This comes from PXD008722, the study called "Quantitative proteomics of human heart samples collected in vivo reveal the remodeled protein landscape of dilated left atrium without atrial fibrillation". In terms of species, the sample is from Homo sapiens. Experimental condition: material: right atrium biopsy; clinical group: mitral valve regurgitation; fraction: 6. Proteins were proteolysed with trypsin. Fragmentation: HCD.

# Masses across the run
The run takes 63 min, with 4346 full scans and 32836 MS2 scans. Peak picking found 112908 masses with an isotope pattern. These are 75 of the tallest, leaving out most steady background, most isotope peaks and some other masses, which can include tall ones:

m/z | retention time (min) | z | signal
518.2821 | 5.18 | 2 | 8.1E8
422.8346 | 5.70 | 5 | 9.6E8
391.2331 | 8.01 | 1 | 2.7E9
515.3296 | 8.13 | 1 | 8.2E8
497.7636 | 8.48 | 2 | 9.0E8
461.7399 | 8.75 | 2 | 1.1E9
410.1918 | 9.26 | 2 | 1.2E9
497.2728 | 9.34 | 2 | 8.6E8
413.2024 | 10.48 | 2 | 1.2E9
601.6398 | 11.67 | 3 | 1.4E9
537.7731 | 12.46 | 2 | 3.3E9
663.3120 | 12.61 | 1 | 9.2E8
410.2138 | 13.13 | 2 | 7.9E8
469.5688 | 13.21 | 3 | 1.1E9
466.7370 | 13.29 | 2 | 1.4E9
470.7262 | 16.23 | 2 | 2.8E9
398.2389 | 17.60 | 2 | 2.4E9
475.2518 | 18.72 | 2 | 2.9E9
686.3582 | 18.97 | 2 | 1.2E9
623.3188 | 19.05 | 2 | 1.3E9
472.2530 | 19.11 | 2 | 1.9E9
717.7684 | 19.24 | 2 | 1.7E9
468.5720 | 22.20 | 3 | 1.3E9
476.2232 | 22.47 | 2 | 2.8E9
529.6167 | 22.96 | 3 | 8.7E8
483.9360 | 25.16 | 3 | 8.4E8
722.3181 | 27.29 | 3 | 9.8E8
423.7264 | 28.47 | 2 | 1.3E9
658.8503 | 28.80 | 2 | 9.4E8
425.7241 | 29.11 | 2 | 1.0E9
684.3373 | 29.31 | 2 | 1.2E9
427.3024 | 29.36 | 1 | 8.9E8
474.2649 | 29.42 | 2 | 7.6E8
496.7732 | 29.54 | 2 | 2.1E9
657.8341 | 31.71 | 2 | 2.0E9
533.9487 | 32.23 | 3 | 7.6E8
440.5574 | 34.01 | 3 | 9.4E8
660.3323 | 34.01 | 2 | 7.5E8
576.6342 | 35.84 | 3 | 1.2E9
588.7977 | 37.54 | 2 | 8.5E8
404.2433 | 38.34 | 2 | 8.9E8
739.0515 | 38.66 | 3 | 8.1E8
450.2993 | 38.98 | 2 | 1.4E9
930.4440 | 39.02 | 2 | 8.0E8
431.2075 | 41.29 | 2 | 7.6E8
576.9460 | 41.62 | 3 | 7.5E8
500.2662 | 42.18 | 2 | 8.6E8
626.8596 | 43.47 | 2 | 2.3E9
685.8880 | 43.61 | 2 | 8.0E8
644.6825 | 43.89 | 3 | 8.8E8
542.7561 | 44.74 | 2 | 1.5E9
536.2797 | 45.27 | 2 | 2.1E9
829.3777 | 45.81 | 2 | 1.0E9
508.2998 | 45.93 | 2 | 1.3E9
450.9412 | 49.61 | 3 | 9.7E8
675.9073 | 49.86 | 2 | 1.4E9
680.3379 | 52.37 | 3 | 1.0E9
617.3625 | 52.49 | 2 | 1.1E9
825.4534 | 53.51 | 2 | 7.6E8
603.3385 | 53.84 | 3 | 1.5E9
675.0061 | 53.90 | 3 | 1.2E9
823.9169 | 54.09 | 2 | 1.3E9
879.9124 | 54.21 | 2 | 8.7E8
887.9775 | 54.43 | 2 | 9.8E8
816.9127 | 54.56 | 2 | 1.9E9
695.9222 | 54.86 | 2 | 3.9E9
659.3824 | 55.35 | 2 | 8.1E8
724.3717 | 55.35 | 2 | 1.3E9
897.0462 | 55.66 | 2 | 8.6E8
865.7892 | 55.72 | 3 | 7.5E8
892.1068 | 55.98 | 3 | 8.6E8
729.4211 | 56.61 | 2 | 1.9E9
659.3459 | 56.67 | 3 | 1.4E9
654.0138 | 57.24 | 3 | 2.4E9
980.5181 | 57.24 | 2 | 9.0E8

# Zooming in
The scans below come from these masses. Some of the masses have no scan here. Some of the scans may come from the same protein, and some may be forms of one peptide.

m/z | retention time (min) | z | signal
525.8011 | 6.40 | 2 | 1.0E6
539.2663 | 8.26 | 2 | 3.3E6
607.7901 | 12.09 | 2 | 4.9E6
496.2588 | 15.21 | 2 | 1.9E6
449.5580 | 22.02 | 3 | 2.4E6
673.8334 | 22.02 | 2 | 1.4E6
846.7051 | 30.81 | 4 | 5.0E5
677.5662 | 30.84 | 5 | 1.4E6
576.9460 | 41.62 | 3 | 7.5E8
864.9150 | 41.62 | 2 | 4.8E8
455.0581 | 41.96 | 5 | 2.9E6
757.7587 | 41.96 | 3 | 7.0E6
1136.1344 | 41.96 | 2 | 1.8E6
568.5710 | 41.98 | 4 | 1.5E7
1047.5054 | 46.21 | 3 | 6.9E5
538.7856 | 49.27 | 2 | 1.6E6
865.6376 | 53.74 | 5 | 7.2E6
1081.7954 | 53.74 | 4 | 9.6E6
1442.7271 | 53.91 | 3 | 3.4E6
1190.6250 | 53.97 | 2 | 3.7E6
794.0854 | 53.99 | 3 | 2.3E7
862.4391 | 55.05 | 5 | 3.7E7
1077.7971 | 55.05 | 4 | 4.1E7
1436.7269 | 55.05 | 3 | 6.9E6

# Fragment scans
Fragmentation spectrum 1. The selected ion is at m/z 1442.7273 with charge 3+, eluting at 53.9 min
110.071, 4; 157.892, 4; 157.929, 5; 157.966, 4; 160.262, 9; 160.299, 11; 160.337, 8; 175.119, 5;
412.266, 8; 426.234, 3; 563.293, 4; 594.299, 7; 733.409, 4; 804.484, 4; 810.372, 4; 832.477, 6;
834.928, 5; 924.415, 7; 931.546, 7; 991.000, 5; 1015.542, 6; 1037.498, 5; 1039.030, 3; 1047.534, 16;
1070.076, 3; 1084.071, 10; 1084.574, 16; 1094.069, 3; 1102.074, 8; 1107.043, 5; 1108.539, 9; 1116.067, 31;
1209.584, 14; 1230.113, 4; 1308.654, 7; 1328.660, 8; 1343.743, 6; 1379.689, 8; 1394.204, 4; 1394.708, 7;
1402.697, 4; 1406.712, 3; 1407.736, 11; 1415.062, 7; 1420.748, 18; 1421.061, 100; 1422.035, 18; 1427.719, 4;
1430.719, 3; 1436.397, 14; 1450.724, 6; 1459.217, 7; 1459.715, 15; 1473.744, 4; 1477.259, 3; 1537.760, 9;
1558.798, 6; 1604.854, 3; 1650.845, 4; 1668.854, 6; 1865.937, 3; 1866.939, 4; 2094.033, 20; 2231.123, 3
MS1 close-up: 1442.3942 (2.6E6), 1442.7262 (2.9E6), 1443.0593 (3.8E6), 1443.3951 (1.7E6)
Ions assigned: [(110.071, "imm H"), (175.119, "y1+"), (412.266, "b4+"), (426.234, "internal PTNL"), (563.293, "internal PTNLH"), (594.299, "y5+"), (733.409, "b7+"), (804.484, "a8+"), (810.372, "y7+"), (832.477, "b8+"), (834.928, "b15++"), (924.415, "y8+"), (931.546, "b9+"), (991.000, "b18++"), (1037.498, "y9+"), (1039.030, "b19-NH3++"), (1047.534, "b19++"), (1107.043, "y21-H2O++"), (1108.539, "y10+"), (1116.067, "b20++"), (1209.584, "y11+"), (1230.113, "b22++"), (1308.654, "y12+"), (1328.660, "y25++"), (1343.743, "b13-CH4SO+"), (1379.689, "y13+"), (1394.204, "b25++"), (1394.708, "b25++ 13C"), (1407.736, "b13+"), (1450.724, "y14+"), (1459.217, "y27++"), (1459.715, "y27++ 13C"), (1537.760, "y15+"), (1604.854, "b15-CH4SO+"), (1650.845, "y16+"), (1668.854, "b15+"), (1865.937, "y18+"), (1866.939, "b17+"), (2094.033, "y20+"), (2231.123, "b20+")]
Interpretation: RAALPSHVVTM(ox)LDNFPTNLHPMSQLSAAVTALNSESNFAR picked at isotope +2
Estimated confidence: confident
From: Citrate synthase, mitochondrial (CS, O75390)

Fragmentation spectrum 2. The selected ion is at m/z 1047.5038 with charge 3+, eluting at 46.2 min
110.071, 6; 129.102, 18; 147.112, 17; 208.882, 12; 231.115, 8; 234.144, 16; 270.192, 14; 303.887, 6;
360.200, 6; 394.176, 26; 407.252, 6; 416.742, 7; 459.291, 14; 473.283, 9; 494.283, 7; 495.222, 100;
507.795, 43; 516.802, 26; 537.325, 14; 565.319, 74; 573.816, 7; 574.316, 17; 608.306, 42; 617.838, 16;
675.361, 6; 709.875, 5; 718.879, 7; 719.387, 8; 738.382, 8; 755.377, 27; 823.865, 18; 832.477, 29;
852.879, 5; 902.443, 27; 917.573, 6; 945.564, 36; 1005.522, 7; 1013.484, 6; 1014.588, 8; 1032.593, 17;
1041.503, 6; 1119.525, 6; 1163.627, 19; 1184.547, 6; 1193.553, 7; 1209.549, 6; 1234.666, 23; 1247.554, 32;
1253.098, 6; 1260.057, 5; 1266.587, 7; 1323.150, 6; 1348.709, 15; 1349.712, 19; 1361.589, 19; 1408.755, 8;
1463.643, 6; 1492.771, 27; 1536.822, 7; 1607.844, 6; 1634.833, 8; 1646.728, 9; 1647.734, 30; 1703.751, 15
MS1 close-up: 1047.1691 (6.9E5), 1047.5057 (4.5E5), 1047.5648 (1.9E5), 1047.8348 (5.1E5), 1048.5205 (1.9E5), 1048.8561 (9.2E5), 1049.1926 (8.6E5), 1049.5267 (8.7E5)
Ions assigned: [(110.071, "imm H"), (129.102, "y1-H2O+"), (147.112, "y1+"), (234.144, "y2+"), (270.192, "b2+"), (360.200, "b7++"), (394.176, "y3+"), (407.252, "b3+"), (416.742, "b8++"), (473.283, "b9++"), (494.283, "b4+"), (495.222, "y4+"), (507.795, "b10-H2O++"), (516.802, "b10++"), (537.325, "a5+"), (565.319, "b5+"), (608.306, "y5+"), (617.838, "b12++"), (719.387, "b7+"), (738.382, "b15-NH3++"), (755.377, "y6+"), (823.865, "y14++"), (832.477, "b8+"), (902.443, "y7+"), (945.564, "b9+"), (1013.484, "y8-NH3+"), (1014.588, "b10-H2O+"), (1032.593, "b10+"), (1163.627, "b11+"), (1234.666, "b12+"), (1247.554, "y10+"), (1348.709, "b13+"), (1349.712, "b13+ 13C"), (1361.589, "y11+"), (1492.771, "b15+"), (1646.728, "y14+"), (1647.734, "y14+ 13C"), (1703.751, "y15+")]
Interpretation: LRHSAPGLLSMANSGPSTNGC(cam)QFFITC(cam)SK picked at isotope +2
Estimated confidence: fairly confident
Other possibilities: LRHSAPGLLSMAN(deam)SGPSTNGC(cam)QFFITC(cam)SK picked at isotope +1 - doubtful
The 1 Da shift has two readings: isotope or deamidation.
From: Peptidyl-prolyl cis-trans isomerase H (PPIH, O43447)

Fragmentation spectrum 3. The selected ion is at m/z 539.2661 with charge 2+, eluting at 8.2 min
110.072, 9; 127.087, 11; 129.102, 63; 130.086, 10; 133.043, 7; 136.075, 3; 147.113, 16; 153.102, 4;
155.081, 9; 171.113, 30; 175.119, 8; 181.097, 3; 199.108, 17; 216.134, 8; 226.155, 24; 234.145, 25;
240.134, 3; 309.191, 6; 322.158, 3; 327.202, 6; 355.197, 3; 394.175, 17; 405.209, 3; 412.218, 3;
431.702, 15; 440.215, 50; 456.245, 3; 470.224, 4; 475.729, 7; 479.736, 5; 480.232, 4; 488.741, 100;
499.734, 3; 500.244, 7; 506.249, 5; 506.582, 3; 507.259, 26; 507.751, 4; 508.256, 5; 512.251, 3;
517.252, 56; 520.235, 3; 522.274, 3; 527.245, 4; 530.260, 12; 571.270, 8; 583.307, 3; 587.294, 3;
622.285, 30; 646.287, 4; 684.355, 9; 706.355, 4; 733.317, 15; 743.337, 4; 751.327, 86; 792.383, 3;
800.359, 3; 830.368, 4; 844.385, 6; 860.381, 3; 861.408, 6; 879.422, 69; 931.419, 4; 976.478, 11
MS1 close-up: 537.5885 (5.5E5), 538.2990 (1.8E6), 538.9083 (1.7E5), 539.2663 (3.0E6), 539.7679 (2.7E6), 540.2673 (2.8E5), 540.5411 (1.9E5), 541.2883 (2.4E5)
Ions assigned: [(129.102, "y1-H2O+"), (130.086, "y1-NH3+"), (133.043, "imm C(cam)"), (147.113, "y1+"), (171.113, "a2+"), (181.097, "b2-H2O+"), (199.108, "b2+"), (216.134, "y2-H2O+"), (226.155, "internal PK"), (234.145, "y2+"), (309.191, "b3-H2O+"), (327.202, "b3+"), (355.197, "internal PKE"), (394.175, "y3+"), (431.702, "y7-NH3++"), (440.215, "y7++"), (456.245, "b4+"), (470.224, "internal PKED"), (479.736, "y8-H2O++"), (480.232, "y8-NH3++"), (488.741, "y8++"), (507.259, "y4+"), (530.260, "precursor-H2O++"), (571.270, "b5+"), (583.307, "internal PKEDL"), (622.285, "y5+"), (684.355, "b6+"), (733.317, "y6-H2O+"), (743.337, "internal PKEDLC(cam)"), (751.327, "y6+"), (844.385, "b7+"), (861.408, "y7-H2O+"), (879.422, "y7+"), (931.419, "b8+"), (976.478, "y8+")]
Interpretation: TPKEDLC(cam)SK
Estimated confidence: confident
From: Large ribosomal subunit protein bL28m (MRPL28, Q13084)

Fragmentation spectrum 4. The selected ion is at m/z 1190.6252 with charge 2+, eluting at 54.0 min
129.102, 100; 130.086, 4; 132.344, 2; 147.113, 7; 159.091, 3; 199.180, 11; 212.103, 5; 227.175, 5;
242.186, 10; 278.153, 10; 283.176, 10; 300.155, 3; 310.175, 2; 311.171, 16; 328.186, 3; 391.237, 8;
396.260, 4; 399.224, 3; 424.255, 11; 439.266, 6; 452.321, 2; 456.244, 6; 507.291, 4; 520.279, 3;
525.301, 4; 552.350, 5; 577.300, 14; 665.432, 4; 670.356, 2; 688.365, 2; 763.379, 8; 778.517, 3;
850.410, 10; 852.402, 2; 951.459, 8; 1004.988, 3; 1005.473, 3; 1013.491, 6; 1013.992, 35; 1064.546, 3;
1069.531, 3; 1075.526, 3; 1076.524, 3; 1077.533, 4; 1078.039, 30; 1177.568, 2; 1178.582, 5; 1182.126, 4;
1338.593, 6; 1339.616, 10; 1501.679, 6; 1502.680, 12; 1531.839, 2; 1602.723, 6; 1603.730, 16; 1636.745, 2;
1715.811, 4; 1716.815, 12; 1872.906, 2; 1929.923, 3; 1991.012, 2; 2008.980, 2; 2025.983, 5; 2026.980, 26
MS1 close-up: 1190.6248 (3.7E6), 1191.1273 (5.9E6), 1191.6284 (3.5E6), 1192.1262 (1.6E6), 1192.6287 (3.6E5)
Ions assigned: [(129.102, "y1-H2O+"), (130.086, "y1-NH3+"), (147.113, "y1+"), (159.091, "imm W"), (199.180, "a2+"), (212.103, "internal PGG"), (227.175, "b2+"), (278.153, "y2+"), (283.176, "internal KPG"), (300.155, "internal GEL"), (311.171, "internal PGGV"), (391.237, "y3+"), (396.260, "internal LKPG"), (424.255, "internal PGGVL"), (452.321, "b4+"), (520.279, "y4+"), (525.301, "internal PGGVLT"), (577.300, "y5+"), (665.432, "b7+"), (763.379, "y6+"), (778.517, "b8+"), (850.410, "y7+"), (951.459, "y8+"), (1013.491, "y18++"), (1064.546, "y9+"), (1077.533, "y19++"), (1178.582, "y10+"), (1501.679, "y12+"), (1602.723, "y13+"), (1715.811, "y14+"), (2025.983, "y18+")]
Interpretation: LLKPGGVLTYC(cam)NLTSWGELMK
Estimated confidence: confident
From: Guanidinoacetate N-methyltransferase (GAMT, Q14353)

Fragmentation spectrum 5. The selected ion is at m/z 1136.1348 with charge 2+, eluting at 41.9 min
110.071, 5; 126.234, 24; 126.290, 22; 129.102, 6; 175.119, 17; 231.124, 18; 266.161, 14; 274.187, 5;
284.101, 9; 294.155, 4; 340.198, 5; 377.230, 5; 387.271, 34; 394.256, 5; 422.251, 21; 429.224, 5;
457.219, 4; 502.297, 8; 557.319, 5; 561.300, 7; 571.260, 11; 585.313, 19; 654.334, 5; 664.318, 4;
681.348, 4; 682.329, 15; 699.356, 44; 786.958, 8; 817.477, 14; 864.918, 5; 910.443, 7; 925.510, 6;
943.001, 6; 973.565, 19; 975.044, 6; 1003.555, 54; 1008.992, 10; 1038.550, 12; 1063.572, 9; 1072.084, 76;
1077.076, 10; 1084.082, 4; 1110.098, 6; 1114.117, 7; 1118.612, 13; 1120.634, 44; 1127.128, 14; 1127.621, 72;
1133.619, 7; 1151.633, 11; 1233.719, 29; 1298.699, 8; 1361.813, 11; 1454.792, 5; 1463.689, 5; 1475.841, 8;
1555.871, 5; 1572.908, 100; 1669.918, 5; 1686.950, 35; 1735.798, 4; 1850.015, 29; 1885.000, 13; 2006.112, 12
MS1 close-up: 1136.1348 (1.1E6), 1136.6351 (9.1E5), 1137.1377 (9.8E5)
Ions assigned: [(110.071, "imm H"), (175.119, "y1+"), (266.161, "b2+"), (274.187, "y2+"), (294.155, "internal HGV"), (340.198, "internal PNK"), (387.271, "y3+"), (394.256, "a4+"), (422.251, "b4+"), (457.219, "internal HGVY"), (502.297, "y4+"), (557.319, "a5+"), (585.313, "b5+"), (681.348, "b6-H2O+"), (682.329, "b6-NH3+"), (699.356, "b6+"), (786.958, "y14++"), (817.477, "y7+"), (925.510, "y16++"), (943.001, "b17++"), (973.565, "y9+"), (975.044, "y17++"), (1003.555, "y18++"), (1038.550, "b9+"), (1063.572, "y19-NH3++"), (1072.084, "y19++"), (1120.634, "y10+"), (1127.128, "precursor-H2O++"), (1127.621, "precursor-NH3++"), (1133.619, "b10-H2O+"), (1151.633, "b10+"), (1233.719, "y11+"), (1298.699, "b11+"), (1361.813, "y12+"), (1454.792, "b13+"), (1555.871, "y14-NH3+"), (1572.908, "y14+"), (1669.918, "y15-NH3+"), (1686.950, "y15+"), (1850.015, "y16+"), (1885.000, "b17+"), (2006.112, "y18+")]
Interpretation: KHGVYNPNKIFGVTTLDIVR
Estimated confidence: confident
From: Malate dehydrogenase, mitochondrial (MDH2, P40926)

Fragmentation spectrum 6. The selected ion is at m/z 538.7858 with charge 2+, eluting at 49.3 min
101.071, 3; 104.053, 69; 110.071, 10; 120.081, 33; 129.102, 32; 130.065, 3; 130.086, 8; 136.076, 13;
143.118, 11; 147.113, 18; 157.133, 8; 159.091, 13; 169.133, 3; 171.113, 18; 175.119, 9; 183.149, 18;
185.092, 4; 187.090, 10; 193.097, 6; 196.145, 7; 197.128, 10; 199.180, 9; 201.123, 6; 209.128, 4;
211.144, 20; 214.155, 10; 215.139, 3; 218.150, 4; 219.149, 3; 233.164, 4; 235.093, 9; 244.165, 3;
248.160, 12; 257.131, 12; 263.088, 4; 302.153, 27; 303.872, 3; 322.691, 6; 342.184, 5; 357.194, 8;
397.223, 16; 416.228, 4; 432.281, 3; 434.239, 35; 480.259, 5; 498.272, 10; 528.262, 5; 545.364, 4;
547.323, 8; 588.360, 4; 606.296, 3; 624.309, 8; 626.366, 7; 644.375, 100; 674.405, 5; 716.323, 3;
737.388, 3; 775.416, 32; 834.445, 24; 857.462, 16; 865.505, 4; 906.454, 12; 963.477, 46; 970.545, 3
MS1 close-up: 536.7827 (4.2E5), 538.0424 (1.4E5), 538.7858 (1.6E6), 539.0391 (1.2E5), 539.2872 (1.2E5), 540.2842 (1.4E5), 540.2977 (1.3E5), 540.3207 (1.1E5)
Ions assigned: [(104.053, "imm M"), (129.102, "y1-H2O+"), (130.086, "y1-NH3+"), (143.118, "a2+"), (147.113, "y1+"), (159.091, "imm W"), (171.113, "b2+"), (183.149, "internal PL-CO"), (211.144, "internal PL"), (235.093, "internal MM-CO"), (248.160, "y2+"), (263.088, "internal MM"), (302.153, "b3+"), (322.691, "y5++"), (342.184, "internal MPL"), (397.223, "internal PLW"), (416.228, "y3-H2O+"), (434.239, "y3+"), (498.272, "internal PLWT"), (528.262, "internal MPLW"), (547.323, "y4+"), (626.366, "y5-H2O+"), (644.375, "y5+"), (775.416, "y6+"), (906.454, "y7+"), (963.477, "y8+")]
Interpretation: LGMMPLWTK
Estimated confidence: confident
From: Large ribosomal subunit protein uL3m (MRPL3, P09001)

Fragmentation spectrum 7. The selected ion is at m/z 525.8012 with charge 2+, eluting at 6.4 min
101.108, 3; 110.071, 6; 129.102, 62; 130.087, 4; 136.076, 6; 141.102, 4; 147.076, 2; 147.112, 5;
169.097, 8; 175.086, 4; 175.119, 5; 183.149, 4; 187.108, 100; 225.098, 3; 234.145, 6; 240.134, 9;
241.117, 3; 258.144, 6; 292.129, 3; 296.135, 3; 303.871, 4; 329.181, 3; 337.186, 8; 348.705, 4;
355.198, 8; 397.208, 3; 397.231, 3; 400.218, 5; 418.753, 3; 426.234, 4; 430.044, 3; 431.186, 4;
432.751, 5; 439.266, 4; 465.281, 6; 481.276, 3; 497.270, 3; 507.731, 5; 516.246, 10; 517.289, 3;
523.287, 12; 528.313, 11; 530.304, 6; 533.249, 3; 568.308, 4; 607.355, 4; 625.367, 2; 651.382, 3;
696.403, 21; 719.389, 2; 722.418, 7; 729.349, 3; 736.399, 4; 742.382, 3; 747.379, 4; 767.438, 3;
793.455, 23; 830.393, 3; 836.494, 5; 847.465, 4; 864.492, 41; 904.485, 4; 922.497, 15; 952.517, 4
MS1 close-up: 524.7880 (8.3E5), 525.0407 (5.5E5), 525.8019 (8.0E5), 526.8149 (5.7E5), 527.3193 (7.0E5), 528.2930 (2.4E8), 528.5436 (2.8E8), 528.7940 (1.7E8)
Ions assigned: [(101.108, "a1+"), (169.097, "y2-H2O+"), (187.108, "y2+"), (240.134, "b2-H2O+"), (241.117, "b2-NH3+"), (258.144, "b2+"), (329.181, "b3+"), (337.186, "y4-H2O+"), (348.705, "b7++"), (355.198, "y4+"), (397.231, "b8++"), (400.218, "b4+"), (426.234, "y5+"), (432.751, "b9++"), (481.276, "b10++"), (517.289, "precursor-NH3++"), (523.287, "y6+"), (528.313, "b5+"), (607.355, "b6-H2O+"), (625.367, "b6+"), (651.382, "y7+"), (696.403, "b7+"), (722.418, "y8+"), (793.455, "b8+"), (836.494, "a9+"), (847.465, "b9-NH3+"), (864.492, "b9+"), (904.485, "y10-H2O+"), (922.497, "y10+")]
Interpretation: KEAAKPAPAPA
Estimated confidence: confident
From: Myosin light chain 4 (MYL4, P12829)

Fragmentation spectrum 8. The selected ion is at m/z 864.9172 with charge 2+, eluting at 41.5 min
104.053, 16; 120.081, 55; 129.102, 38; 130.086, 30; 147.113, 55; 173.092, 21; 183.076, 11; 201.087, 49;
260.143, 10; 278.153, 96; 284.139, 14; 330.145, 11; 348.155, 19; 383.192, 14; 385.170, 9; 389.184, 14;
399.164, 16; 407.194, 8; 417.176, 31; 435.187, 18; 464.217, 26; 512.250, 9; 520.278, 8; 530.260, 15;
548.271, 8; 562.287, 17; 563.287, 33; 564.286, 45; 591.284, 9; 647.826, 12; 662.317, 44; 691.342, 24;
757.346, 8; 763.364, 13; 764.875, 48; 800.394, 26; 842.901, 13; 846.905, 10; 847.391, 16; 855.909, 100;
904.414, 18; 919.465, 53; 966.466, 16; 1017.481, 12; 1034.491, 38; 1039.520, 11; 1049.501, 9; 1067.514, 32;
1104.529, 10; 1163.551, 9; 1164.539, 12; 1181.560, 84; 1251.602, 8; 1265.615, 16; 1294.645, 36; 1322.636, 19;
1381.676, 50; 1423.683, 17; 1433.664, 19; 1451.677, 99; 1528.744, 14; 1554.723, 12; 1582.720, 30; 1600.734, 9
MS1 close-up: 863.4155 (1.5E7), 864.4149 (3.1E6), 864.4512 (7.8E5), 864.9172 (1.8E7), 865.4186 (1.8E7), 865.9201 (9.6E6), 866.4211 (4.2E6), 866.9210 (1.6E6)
Ions assigned: [(104.053, "imm M"), (120.081, "imm F"), (129.102, "y1-H2O+"), (130.086, "y1-NH3+"), (147.113, "y1+"), (173.092, "a2+"), (183.076, "b2-H2O+"), (201.087, "b2+"), (260.143, "y2-H2O+"), (278.153, "y2+"), (330.145, "b3-H2O+"), (348.155, "b3+"), (385.170, "internal PTGE"), (389.184, "y3-H2O+"), (407.194, "y3+"), (417.176, "b4-H2O+"), (435.187, "b4+"), (464.217, "y4+"), (520.278, "a5+"), (530.260, "b5-H2O+"), (548.271, "b5+"), (591.284, "y10++"), (647.826, "y11++"), (662.317, "y6+"), (691.342, "y12++"), (763.364, "y7+"), (764.875, "y13++"), (800.394, "y14++"), (855.909, "precursor-H2O++"), (919.465, "y8+"), (966.466, "b8+"), (1034.491, "y9+"), (1039.520, "a9+"), (1049.501, "b9-H2O+"), (1067.514, "b9+"), (1163.551, "y10-H2O+"), (1164.539, "y10-NH3+"), (1181.560, "y10+"), (1265.615, "b11+"), (1294.645, "y11+"), (1322.636, "b12+"), (1381.676, "y12+"), (1423.683, "a13+"), (1433.664, "b13-H2O+"), (1451.677, "b13+"), (1528.744, "y13+"), (1554.723, "a14+"), (1582.720, "b14+")]
Interpretation: EAFSLFDRTPTGEMK
Estimated confidence: confident
From: Myosin light chain 4 (MYL4, P12829)

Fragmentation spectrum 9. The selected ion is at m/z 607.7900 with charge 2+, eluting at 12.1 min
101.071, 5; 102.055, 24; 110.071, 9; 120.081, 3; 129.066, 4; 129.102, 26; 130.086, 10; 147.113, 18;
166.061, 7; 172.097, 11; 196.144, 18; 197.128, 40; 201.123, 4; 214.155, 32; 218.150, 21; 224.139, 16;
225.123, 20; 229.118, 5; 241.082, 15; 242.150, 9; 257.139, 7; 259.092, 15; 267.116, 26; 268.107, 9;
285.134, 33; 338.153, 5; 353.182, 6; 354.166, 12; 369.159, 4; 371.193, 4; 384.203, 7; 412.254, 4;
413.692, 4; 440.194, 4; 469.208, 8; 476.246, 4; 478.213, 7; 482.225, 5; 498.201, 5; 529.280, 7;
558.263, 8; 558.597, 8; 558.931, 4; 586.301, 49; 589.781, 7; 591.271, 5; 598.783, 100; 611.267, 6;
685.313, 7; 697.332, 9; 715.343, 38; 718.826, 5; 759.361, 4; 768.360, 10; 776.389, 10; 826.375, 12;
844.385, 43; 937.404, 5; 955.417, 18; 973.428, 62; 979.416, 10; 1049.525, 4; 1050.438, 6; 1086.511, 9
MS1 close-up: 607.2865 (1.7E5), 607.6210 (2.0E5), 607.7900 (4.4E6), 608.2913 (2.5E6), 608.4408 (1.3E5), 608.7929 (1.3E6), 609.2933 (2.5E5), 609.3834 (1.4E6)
Ions assigned: nothing assigned
Interpretation: not identified

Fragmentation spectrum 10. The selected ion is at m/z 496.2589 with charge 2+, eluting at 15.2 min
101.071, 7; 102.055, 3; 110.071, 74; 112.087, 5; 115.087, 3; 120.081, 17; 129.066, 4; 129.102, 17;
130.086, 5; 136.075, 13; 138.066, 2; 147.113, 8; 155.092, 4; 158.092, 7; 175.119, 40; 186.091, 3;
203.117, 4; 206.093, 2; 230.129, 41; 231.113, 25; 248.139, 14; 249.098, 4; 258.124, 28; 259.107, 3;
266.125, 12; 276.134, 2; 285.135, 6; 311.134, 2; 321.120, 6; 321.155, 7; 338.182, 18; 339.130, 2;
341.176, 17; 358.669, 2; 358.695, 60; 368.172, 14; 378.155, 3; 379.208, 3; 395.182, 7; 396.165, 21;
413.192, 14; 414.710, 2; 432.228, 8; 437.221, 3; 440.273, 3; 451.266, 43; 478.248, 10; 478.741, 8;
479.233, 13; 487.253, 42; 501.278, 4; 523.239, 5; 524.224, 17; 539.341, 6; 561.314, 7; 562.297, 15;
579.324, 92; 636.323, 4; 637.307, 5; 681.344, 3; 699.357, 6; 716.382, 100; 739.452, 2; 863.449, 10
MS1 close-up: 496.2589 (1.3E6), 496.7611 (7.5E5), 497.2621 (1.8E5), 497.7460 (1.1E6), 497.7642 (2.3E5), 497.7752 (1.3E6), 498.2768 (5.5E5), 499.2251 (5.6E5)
Ions assigned: [(101.071, "a1+"), (110.071, "imm H"), (112.087, "imm R-NH3"), (120.081, "imm F"), (136.075, "imm Y"), (158.092, "y1-NH3+"), (175.119, "y1+"), (248.139, "a2+"), (258.124, "b2-H2O+"), (259.107, "b2-NH3+"), (266.125, "internal HQ"), (276.134, "b2+"), (285.135, "internal FH"), (321.155, "y2-NH3+"), (338.182, "y2+"), (358.695, "y5++"), (379.208, "internal HQL"), (395.182, "b3-H2O+"), (396.165, "b3-NH3+"), (413.192, "b3+"), (432.228, "y6++"), (451.266, "y3+"), (487.253, "precursor-H2O++"), (523.239, "b4-H2O+"), (524.224, "b4-NH3+"), (561.314, "y4-H2O+"), (562.297, "y4-NH3+"), (579.324, "y4+"), (636.323, "b5-H2O+"), (637.307, "b5-NH3+"), (699.357, "y5-NH3+"), (716.382, "y5+"), (863.449, "y6+")]
Interpretation: QFHQLYR
Estimated confidence: confident
From: Intraflagellar transport protein 27 homolog (IFT27, Q9BW83)

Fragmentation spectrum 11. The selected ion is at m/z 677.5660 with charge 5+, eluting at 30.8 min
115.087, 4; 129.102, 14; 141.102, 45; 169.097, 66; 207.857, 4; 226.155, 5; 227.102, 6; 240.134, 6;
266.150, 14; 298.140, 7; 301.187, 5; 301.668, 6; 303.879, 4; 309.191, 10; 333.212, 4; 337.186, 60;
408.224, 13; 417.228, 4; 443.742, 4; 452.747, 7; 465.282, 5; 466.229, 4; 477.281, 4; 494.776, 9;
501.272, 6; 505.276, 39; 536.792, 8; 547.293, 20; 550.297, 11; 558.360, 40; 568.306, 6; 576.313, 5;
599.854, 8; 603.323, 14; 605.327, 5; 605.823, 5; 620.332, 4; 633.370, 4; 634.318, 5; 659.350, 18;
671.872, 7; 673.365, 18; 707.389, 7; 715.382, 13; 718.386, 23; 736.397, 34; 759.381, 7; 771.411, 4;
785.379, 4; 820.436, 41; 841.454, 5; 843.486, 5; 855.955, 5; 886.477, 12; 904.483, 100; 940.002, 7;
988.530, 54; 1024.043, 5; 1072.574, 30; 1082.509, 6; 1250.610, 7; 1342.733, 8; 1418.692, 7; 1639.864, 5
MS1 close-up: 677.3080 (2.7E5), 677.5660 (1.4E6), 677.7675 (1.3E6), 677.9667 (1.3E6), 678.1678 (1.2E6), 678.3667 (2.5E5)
Ions assigned: [(129.102, "y1-H2O+"), (141.102, "internal PA-CO"), (169.097, "internal PA"), (226.155, "internal KP"), (227.102, "internal PE"), (240.134, "b5-H2O++"), (266.150, "internal PAP"), (298.140, "internal APE"), (333.212, "y3+"), (337.186, "internal PAPA"), (408.224, "b9-H2O++"), (417.228, "b9++"), (443.742, "b10-H2O++"), (452.747, "b10++"), (466.229, "internal PAPEA"), (494.776, "y9++"), (501.272, "b11++"), (505.276, "internal PAPAPA"), (536.792, "b12++"), (547.293, "y15+++"), (550.297, "b6-H2O+"), (558.360, "y5+"), (568.306, "b6+"), (576.313, "b13-H2O++"), (603.323, "y17+++"), (659.350, "y19+++"), (671.872, "y12++"), (707.389, "y13++"), (715.382, "y21+++"), (718.386, "b8-H2O+"), (736.397, "b8+"), (771.411, "y23+++"), (820.436, "y15++"), (855.955, "y16++"), (886.477, "b10-H2O+"), (904.483, "b10+"), (940.002, "y18++"), (1024.043, "y20++"), (1072.574, "b12+"), (1342.733, "y12+"), (1639.864, "y15+")]
Interpretation: EAAKPAPAPAPAPAPAPAPAPEAPKEPAFDPKSVK
Estimated confidence: confident
From: Myosin light chain 4 (MYL4, P12829)

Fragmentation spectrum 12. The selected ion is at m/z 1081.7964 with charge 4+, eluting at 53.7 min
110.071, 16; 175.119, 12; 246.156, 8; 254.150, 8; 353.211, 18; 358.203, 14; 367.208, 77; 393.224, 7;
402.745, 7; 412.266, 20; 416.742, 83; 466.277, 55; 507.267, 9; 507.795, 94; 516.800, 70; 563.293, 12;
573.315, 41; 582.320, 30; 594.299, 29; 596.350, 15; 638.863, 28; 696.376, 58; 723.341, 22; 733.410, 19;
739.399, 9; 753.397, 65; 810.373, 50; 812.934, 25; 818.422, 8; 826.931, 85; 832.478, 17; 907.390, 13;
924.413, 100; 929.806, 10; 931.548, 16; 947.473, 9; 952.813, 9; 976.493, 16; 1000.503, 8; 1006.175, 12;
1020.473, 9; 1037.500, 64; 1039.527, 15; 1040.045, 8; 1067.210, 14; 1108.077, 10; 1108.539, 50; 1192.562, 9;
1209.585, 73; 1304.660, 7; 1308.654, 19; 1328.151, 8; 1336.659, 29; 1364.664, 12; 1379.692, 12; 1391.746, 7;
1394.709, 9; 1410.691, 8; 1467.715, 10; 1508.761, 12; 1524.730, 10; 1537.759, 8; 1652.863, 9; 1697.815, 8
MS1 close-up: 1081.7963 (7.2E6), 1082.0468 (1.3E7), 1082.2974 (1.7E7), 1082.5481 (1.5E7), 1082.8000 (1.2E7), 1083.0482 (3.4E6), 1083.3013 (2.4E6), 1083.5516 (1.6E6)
Ions assigned: [(110.071, "imm H"), (175.119, "y1+"), (246.156, "y2+"), (358.203, "b7-H2O++"), (367.208, "b7++"), (393.224, "y3+"), (412.266, "b4+"), (416.742, "b8++"), (466.277, "b9++"), (507.267, "y4+"), (507.795, "b10-H2O++"), (516.800, "b10++"), (563.293, "internal PTNLH"), (573.315, "b11-H2O++"), (582.320, "b11++"), (594.299, "y5+"), (596.350, "b6+"), (638.863, "b12++"), (696.376, "b13++"), (723.341, "y6+"), (733.410, "b7+"), (753.397, "b14++"), (810.373, "y7+"), (818.422, "b15-NH3++"), (826.931, "b15++"), (832.478, "b8+"), (907.390, "y8-NH3+"), (924.413, "y8+"), (929.806, "b25+++"), (931.548, "b9+"), (1006.175, "b28+++"), (1020.473, "y9-NH3+"), (1037.500, "y9+"), (1108.077, "b20++"), (1108.539, "y10+"), (1192.562, "y11-NH3+"), (1209.585, "y11+"), (1304.660, "y25-CH4SO++"), (1308.654, "y12+"), (1328.151, "y25-NH3++"), (1336.659, "y25++"), (1379.692, "y13+"), (1391.746, "b13+"), (1508.761, "b28++"), (1524.730, "y28++"), (1537.759, "y15+"), (1652.863, "b15+")]
Interpretation: RAALPSHVVTMLDNFPTNLHPM(ox)SQLSAAVTALNSESNFAR
Estimated confidence: confident
From: Citrate synthase, mitochondrial (CS, O75390)

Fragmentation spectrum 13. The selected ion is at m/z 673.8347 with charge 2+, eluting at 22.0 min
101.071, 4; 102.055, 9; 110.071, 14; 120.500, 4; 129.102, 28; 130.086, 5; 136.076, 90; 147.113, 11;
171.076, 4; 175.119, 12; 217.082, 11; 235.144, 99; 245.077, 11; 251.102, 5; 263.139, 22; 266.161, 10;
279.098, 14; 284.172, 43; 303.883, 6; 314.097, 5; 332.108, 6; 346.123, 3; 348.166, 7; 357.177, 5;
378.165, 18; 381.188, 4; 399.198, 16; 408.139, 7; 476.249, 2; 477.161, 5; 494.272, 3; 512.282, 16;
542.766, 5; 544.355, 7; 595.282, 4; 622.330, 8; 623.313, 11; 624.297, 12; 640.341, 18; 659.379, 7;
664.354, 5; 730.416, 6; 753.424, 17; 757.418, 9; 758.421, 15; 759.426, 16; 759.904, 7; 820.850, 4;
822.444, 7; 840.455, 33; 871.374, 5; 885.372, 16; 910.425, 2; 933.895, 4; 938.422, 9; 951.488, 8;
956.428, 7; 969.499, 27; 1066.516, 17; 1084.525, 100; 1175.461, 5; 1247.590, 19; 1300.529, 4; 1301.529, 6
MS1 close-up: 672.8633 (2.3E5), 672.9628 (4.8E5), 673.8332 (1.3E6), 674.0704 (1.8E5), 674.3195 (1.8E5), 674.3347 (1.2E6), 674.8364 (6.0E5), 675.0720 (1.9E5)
Ions assigned: [(101.071, "imm Q"), (102.055, "imm E"), (110.071, "imm H"), (129.102, "y1-H2O+"), (130.086, "y1-NH3+"), (136.076, "imm Y"), (147.113, "y1+"), (217.082, "internal ES"), (235.144, "a2+"), (245.077, "internal DE"), (251.102, "internal YD-CO"), (263.139, "b2+"), (266.161, "y2-H2O+"), (279.098, "internal YD"), (284.172, "y2+"), (314.097, "internal DES-H2O"), (332.108, "internal DES"), (357.177, "internal QLD"), (378.165, "b3+"), (381.188, "y3-H2O+"), (399.198, "y3+"), (408.139, "internal YDE"), (476.249, "y8-H2O++"), (494.272, "y4-H2O+"), (512.282, "y4+"), (542.766, "y9++"), (622.330, "y5-H2O+"), (623.313, "y5-NH3+"), (624.297, "y10++"), (640.341, "y5+"), (753.424, "y6+"), (822.444, "y7-H2O+"), (840.455, "y7+"), (951.488, "y8-H2O+"), (969.499, "y8+"), (1066.516, "y9-H2O+"), (1084.525, "y9+"), (1247.590, "y10+")]
Interpretation: VYDESIQLDHK
Estimated confidence: confident
From: Prolow-density lipoprotein receptor-related protein 1 (LRP1, Q07954)

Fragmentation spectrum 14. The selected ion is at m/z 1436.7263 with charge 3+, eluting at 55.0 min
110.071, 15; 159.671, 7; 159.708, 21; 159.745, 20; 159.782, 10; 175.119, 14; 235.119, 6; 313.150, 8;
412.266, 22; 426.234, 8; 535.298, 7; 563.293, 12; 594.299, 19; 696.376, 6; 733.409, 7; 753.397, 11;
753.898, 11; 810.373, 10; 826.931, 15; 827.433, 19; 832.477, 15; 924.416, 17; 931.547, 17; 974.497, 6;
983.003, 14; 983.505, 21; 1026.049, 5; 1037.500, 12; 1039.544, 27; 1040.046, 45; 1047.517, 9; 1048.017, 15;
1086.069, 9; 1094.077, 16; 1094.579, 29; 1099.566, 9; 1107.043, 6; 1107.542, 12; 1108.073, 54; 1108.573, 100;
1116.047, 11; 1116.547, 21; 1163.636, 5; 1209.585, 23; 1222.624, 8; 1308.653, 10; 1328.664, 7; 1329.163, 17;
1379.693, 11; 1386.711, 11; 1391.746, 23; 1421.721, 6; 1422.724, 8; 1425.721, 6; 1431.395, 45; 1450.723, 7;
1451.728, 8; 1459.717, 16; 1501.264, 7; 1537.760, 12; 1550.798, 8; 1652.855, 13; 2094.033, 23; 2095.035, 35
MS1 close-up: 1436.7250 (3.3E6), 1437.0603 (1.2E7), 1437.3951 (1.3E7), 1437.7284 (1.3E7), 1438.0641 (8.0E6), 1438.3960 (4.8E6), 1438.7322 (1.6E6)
Relative to scan 12, the neutral mass is about 16.00 Da lighter. The peaks in common include that scan's y5+, y7+, y8+, y9+, y11+, y12+, y13+ and y15+. Moved by the same mass, divided by the ion's charge: that scan's y25++ to 1328.664.
Ions assigned: [(110.071, "imm H"), (175.119, "y1+"), (235.119, "internal HP"), (313.150, "internal PTN"), (412.266, "b4+"), (426.234, "internal PTNL"), (563.293, "internal PTNLH"), (594.299, "y5+"), (696.376, "b13++"), (733.409, "b7+"), (753.397, "b14++"), (753.898, "b14++ 13C"), (810.373, "y7+"), (826.931, "b15++"), (827.433, "b15++ 13C"), (832.477, "b8+"), (924.416, "y8+"), (931.547, "b9+"), (974.497, "b18-NH3++"), (983.003, "b18++"), (983.505, "b18++ 13C"), (1037.500, "y9+"), (1039.544, "b19++"), (1040.046, "b19++ 13C"), (1047.517, "y20++"), (1048.017, "y20++ 13C"), (1099.566, "b20-NH3++"), (1107.043, "y21-H2O++"), (1107.542, "y21-NH3++"), (1108.073, "b20++"), (1108.573, "b20++ 13C"), (1116.047, "y21++"), (1116.547, "y21++ 13C"), (1163.636, "b11+"), (1209.585, "y11+"), (1308.653, "y12+"), (1328.664, "y25++"), (1329.163, "y25++ 13C"), (1379.693, "y13+"), (1391.746, "b13+"), (1450.723, "y14+"), (1451.728, "y14+ 13C"), (1537.760, "y15+"), (1652.855, "b15+"), (2094.033, "y20+"), (2095.035, "y20+ 13C")]
Interpretation: RAALPSHVVTMLDNFPTNLHPMSQLSAAVTALNSESNFAR
Estimated confidence: confident
From: Citrate synthase, mitochondrial (CS, O75390)

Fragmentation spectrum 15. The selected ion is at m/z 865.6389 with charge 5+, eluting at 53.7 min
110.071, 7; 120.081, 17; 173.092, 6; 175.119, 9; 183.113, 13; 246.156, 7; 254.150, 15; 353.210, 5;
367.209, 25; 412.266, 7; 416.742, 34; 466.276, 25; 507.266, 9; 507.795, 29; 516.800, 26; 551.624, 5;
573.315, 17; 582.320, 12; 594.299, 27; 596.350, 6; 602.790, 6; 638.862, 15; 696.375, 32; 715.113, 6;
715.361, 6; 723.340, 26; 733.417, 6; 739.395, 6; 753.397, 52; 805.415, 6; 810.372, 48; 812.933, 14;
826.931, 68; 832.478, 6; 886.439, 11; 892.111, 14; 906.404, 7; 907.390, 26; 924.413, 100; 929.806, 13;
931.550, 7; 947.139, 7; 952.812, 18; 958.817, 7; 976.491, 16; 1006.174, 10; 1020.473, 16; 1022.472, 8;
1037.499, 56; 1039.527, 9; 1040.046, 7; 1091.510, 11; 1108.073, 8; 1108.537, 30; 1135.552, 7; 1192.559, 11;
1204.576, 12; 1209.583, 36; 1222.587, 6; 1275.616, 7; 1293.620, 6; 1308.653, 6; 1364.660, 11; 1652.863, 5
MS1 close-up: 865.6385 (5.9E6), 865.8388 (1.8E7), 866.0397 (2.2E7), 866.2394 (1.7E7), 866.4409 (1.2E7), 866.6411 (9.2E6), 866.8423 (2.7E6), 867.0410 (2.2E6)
Same neutral mass as scan 12, in a different charge state and at about the same time. Shared peaks include scan 12's y5+, y6+, y7+, y8+, y9+, y10+, y11+ and y12+.
Ions assigned: [(110.071, "imm H"), (120.081, "imm F"), (173.092, "internal TA"), (175.119, "y1+"), (246.156, "y2+"), (367.209, "b7++"), (412.266, "b4+"), (416.742, "b8++"), (466.276, "b9++"), (507.266, "y4+"), (507.795, "b10-H2O++"), (516.800, "b10++"), (551.624, "b15+++"), (573.315, "b11-H2O++"), (582.320, "b11++"), (594.299, "y5+"), (596.350, "b6+"), (638.862, "b12++"), (696.375, "b13++"), (723.340, "y6+"), (753.397, "b14++"), (810.372, "y7+"), (826.931, "b15++"), (832.478, "b8+"), (892.111, "b24+++"), (906.404, "y8-H2O+"), (907.390, "y8-NH3+"), (924.413, "y8+"), (929.806, "b25+++"), (931.550, "b9+"), (958.817, "b26+++"), (1006.174, "b28+++"), (1020.473, "y9-NH3+"), (1037.499, "y9+"), (1091.510, "y10-NH3+"), (1108.073, "b20++"), (1108.537, "y10+"), (1192.559, "y11-NH3+"), (1209.583, "y11+"), (1308.653, "y12+"), (1652.863, "b15+")]
Interpretation: RAALPSHVVTMLDNFPTNLHPM(ox)SQLSAAVTALNSESNFAR
Estimated confidence: confident
From: Citrate synthase, mitochondrial (CS, O75390)

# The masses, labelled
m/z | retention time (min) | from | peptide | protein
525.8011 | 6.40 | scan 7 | KEAAKPAPAPA | MYL4
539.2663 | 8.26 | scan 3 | TPKEDLC(cam)SK | MRPL28
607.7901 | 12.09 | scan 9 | no label | -
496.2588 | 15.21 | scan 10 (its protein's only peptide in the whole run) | QFHQLYR | IFT27 (rests on one peptide)
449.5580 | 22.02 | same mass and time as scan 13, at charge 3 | VYDESIQLDHK | LRP1
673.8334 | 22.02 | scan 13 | VYDESIQLDHK | LRP1
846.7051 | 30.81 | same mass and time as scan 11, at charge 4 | EAAKPAPAPAPAPAPAPAPAPEAPKEPAFDPKSVK | MYL4
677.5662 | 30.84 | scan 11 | EAAKPAPAPAPAPAPAPAPAPEAPKEPAFDPKSVK | MYL4
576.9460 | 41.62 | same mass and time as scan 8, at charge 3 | EAFSLFDRTPTGEMK | MYL4
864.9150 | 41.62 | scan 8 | EAFSLFDRTPTGEMK | MYL4
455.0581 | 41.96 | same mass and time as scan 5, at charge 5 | KHGVYNPNKIFGVTTLDIVR | MDH2
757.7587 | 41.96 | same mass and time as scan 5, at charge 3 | KHGVYNPNKIFGVTTLDIVR | MDH2
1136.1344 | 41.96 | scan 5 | KHGVYNPNKIFGVTTLDIVR | MDH2
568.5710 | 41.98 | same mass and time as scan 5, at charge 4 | KHGVYNPNKIFGVTTLDIVR | MDH2
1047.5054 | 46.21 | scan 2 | LRHSAPGLLSMANSGPSTNGC(cam)QFFITC(cam)SK picked at isotope +2 | PPIH
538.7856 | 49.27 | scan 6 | LGMMPLWTK | MRPL3
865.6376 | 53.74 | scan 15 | RAALPSHVVTMLDNFPTNLHPM(ox)SQLSAAVTALNSESNFAR | CS
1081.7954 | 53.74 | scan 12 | RAALPSHVVTMLDNFPTNLHPM(ox)SQLSAAVTALNSESNFAR | CS
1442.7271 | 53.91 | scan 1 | RAALPSHVVTM(ox)LDNFPTNLHPMSQLSAAVTALNSESNFAR picked at isotope +2 | CS
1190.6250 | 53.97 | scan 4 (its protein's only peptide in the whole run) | LLKPGGVLTYC(cam)NLTSWGELMK | GAMT (rests on one peptide)
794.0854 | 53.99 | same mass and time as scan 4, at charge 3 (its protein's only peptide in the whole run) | LLKPGGVLTYC(cam)NLTSWGELMK | GAMT (rests on one peptide)
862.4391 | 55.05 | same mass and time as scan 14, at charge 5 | RAALPSHVVTMLDNFPTNLHPMSQLSAAVTALNSESNFAR | CS
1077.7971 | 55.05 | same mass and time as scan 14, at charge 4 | RAALPSHVVTMLDNFPTNLHPMSQLSAAVTALNSESNFAR | CS
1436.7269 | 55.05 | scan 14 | RAALPSHVVTMLDNFPTNLHPMSQLSAAVTALNSESNFAR | CS

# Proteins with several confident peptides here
- Scans 7, 8 and 11: 3 peptides of Myosin light chain 4 (MYL4, P12829). These scans cover residues 10-45 and 58-72 of its 197 residues.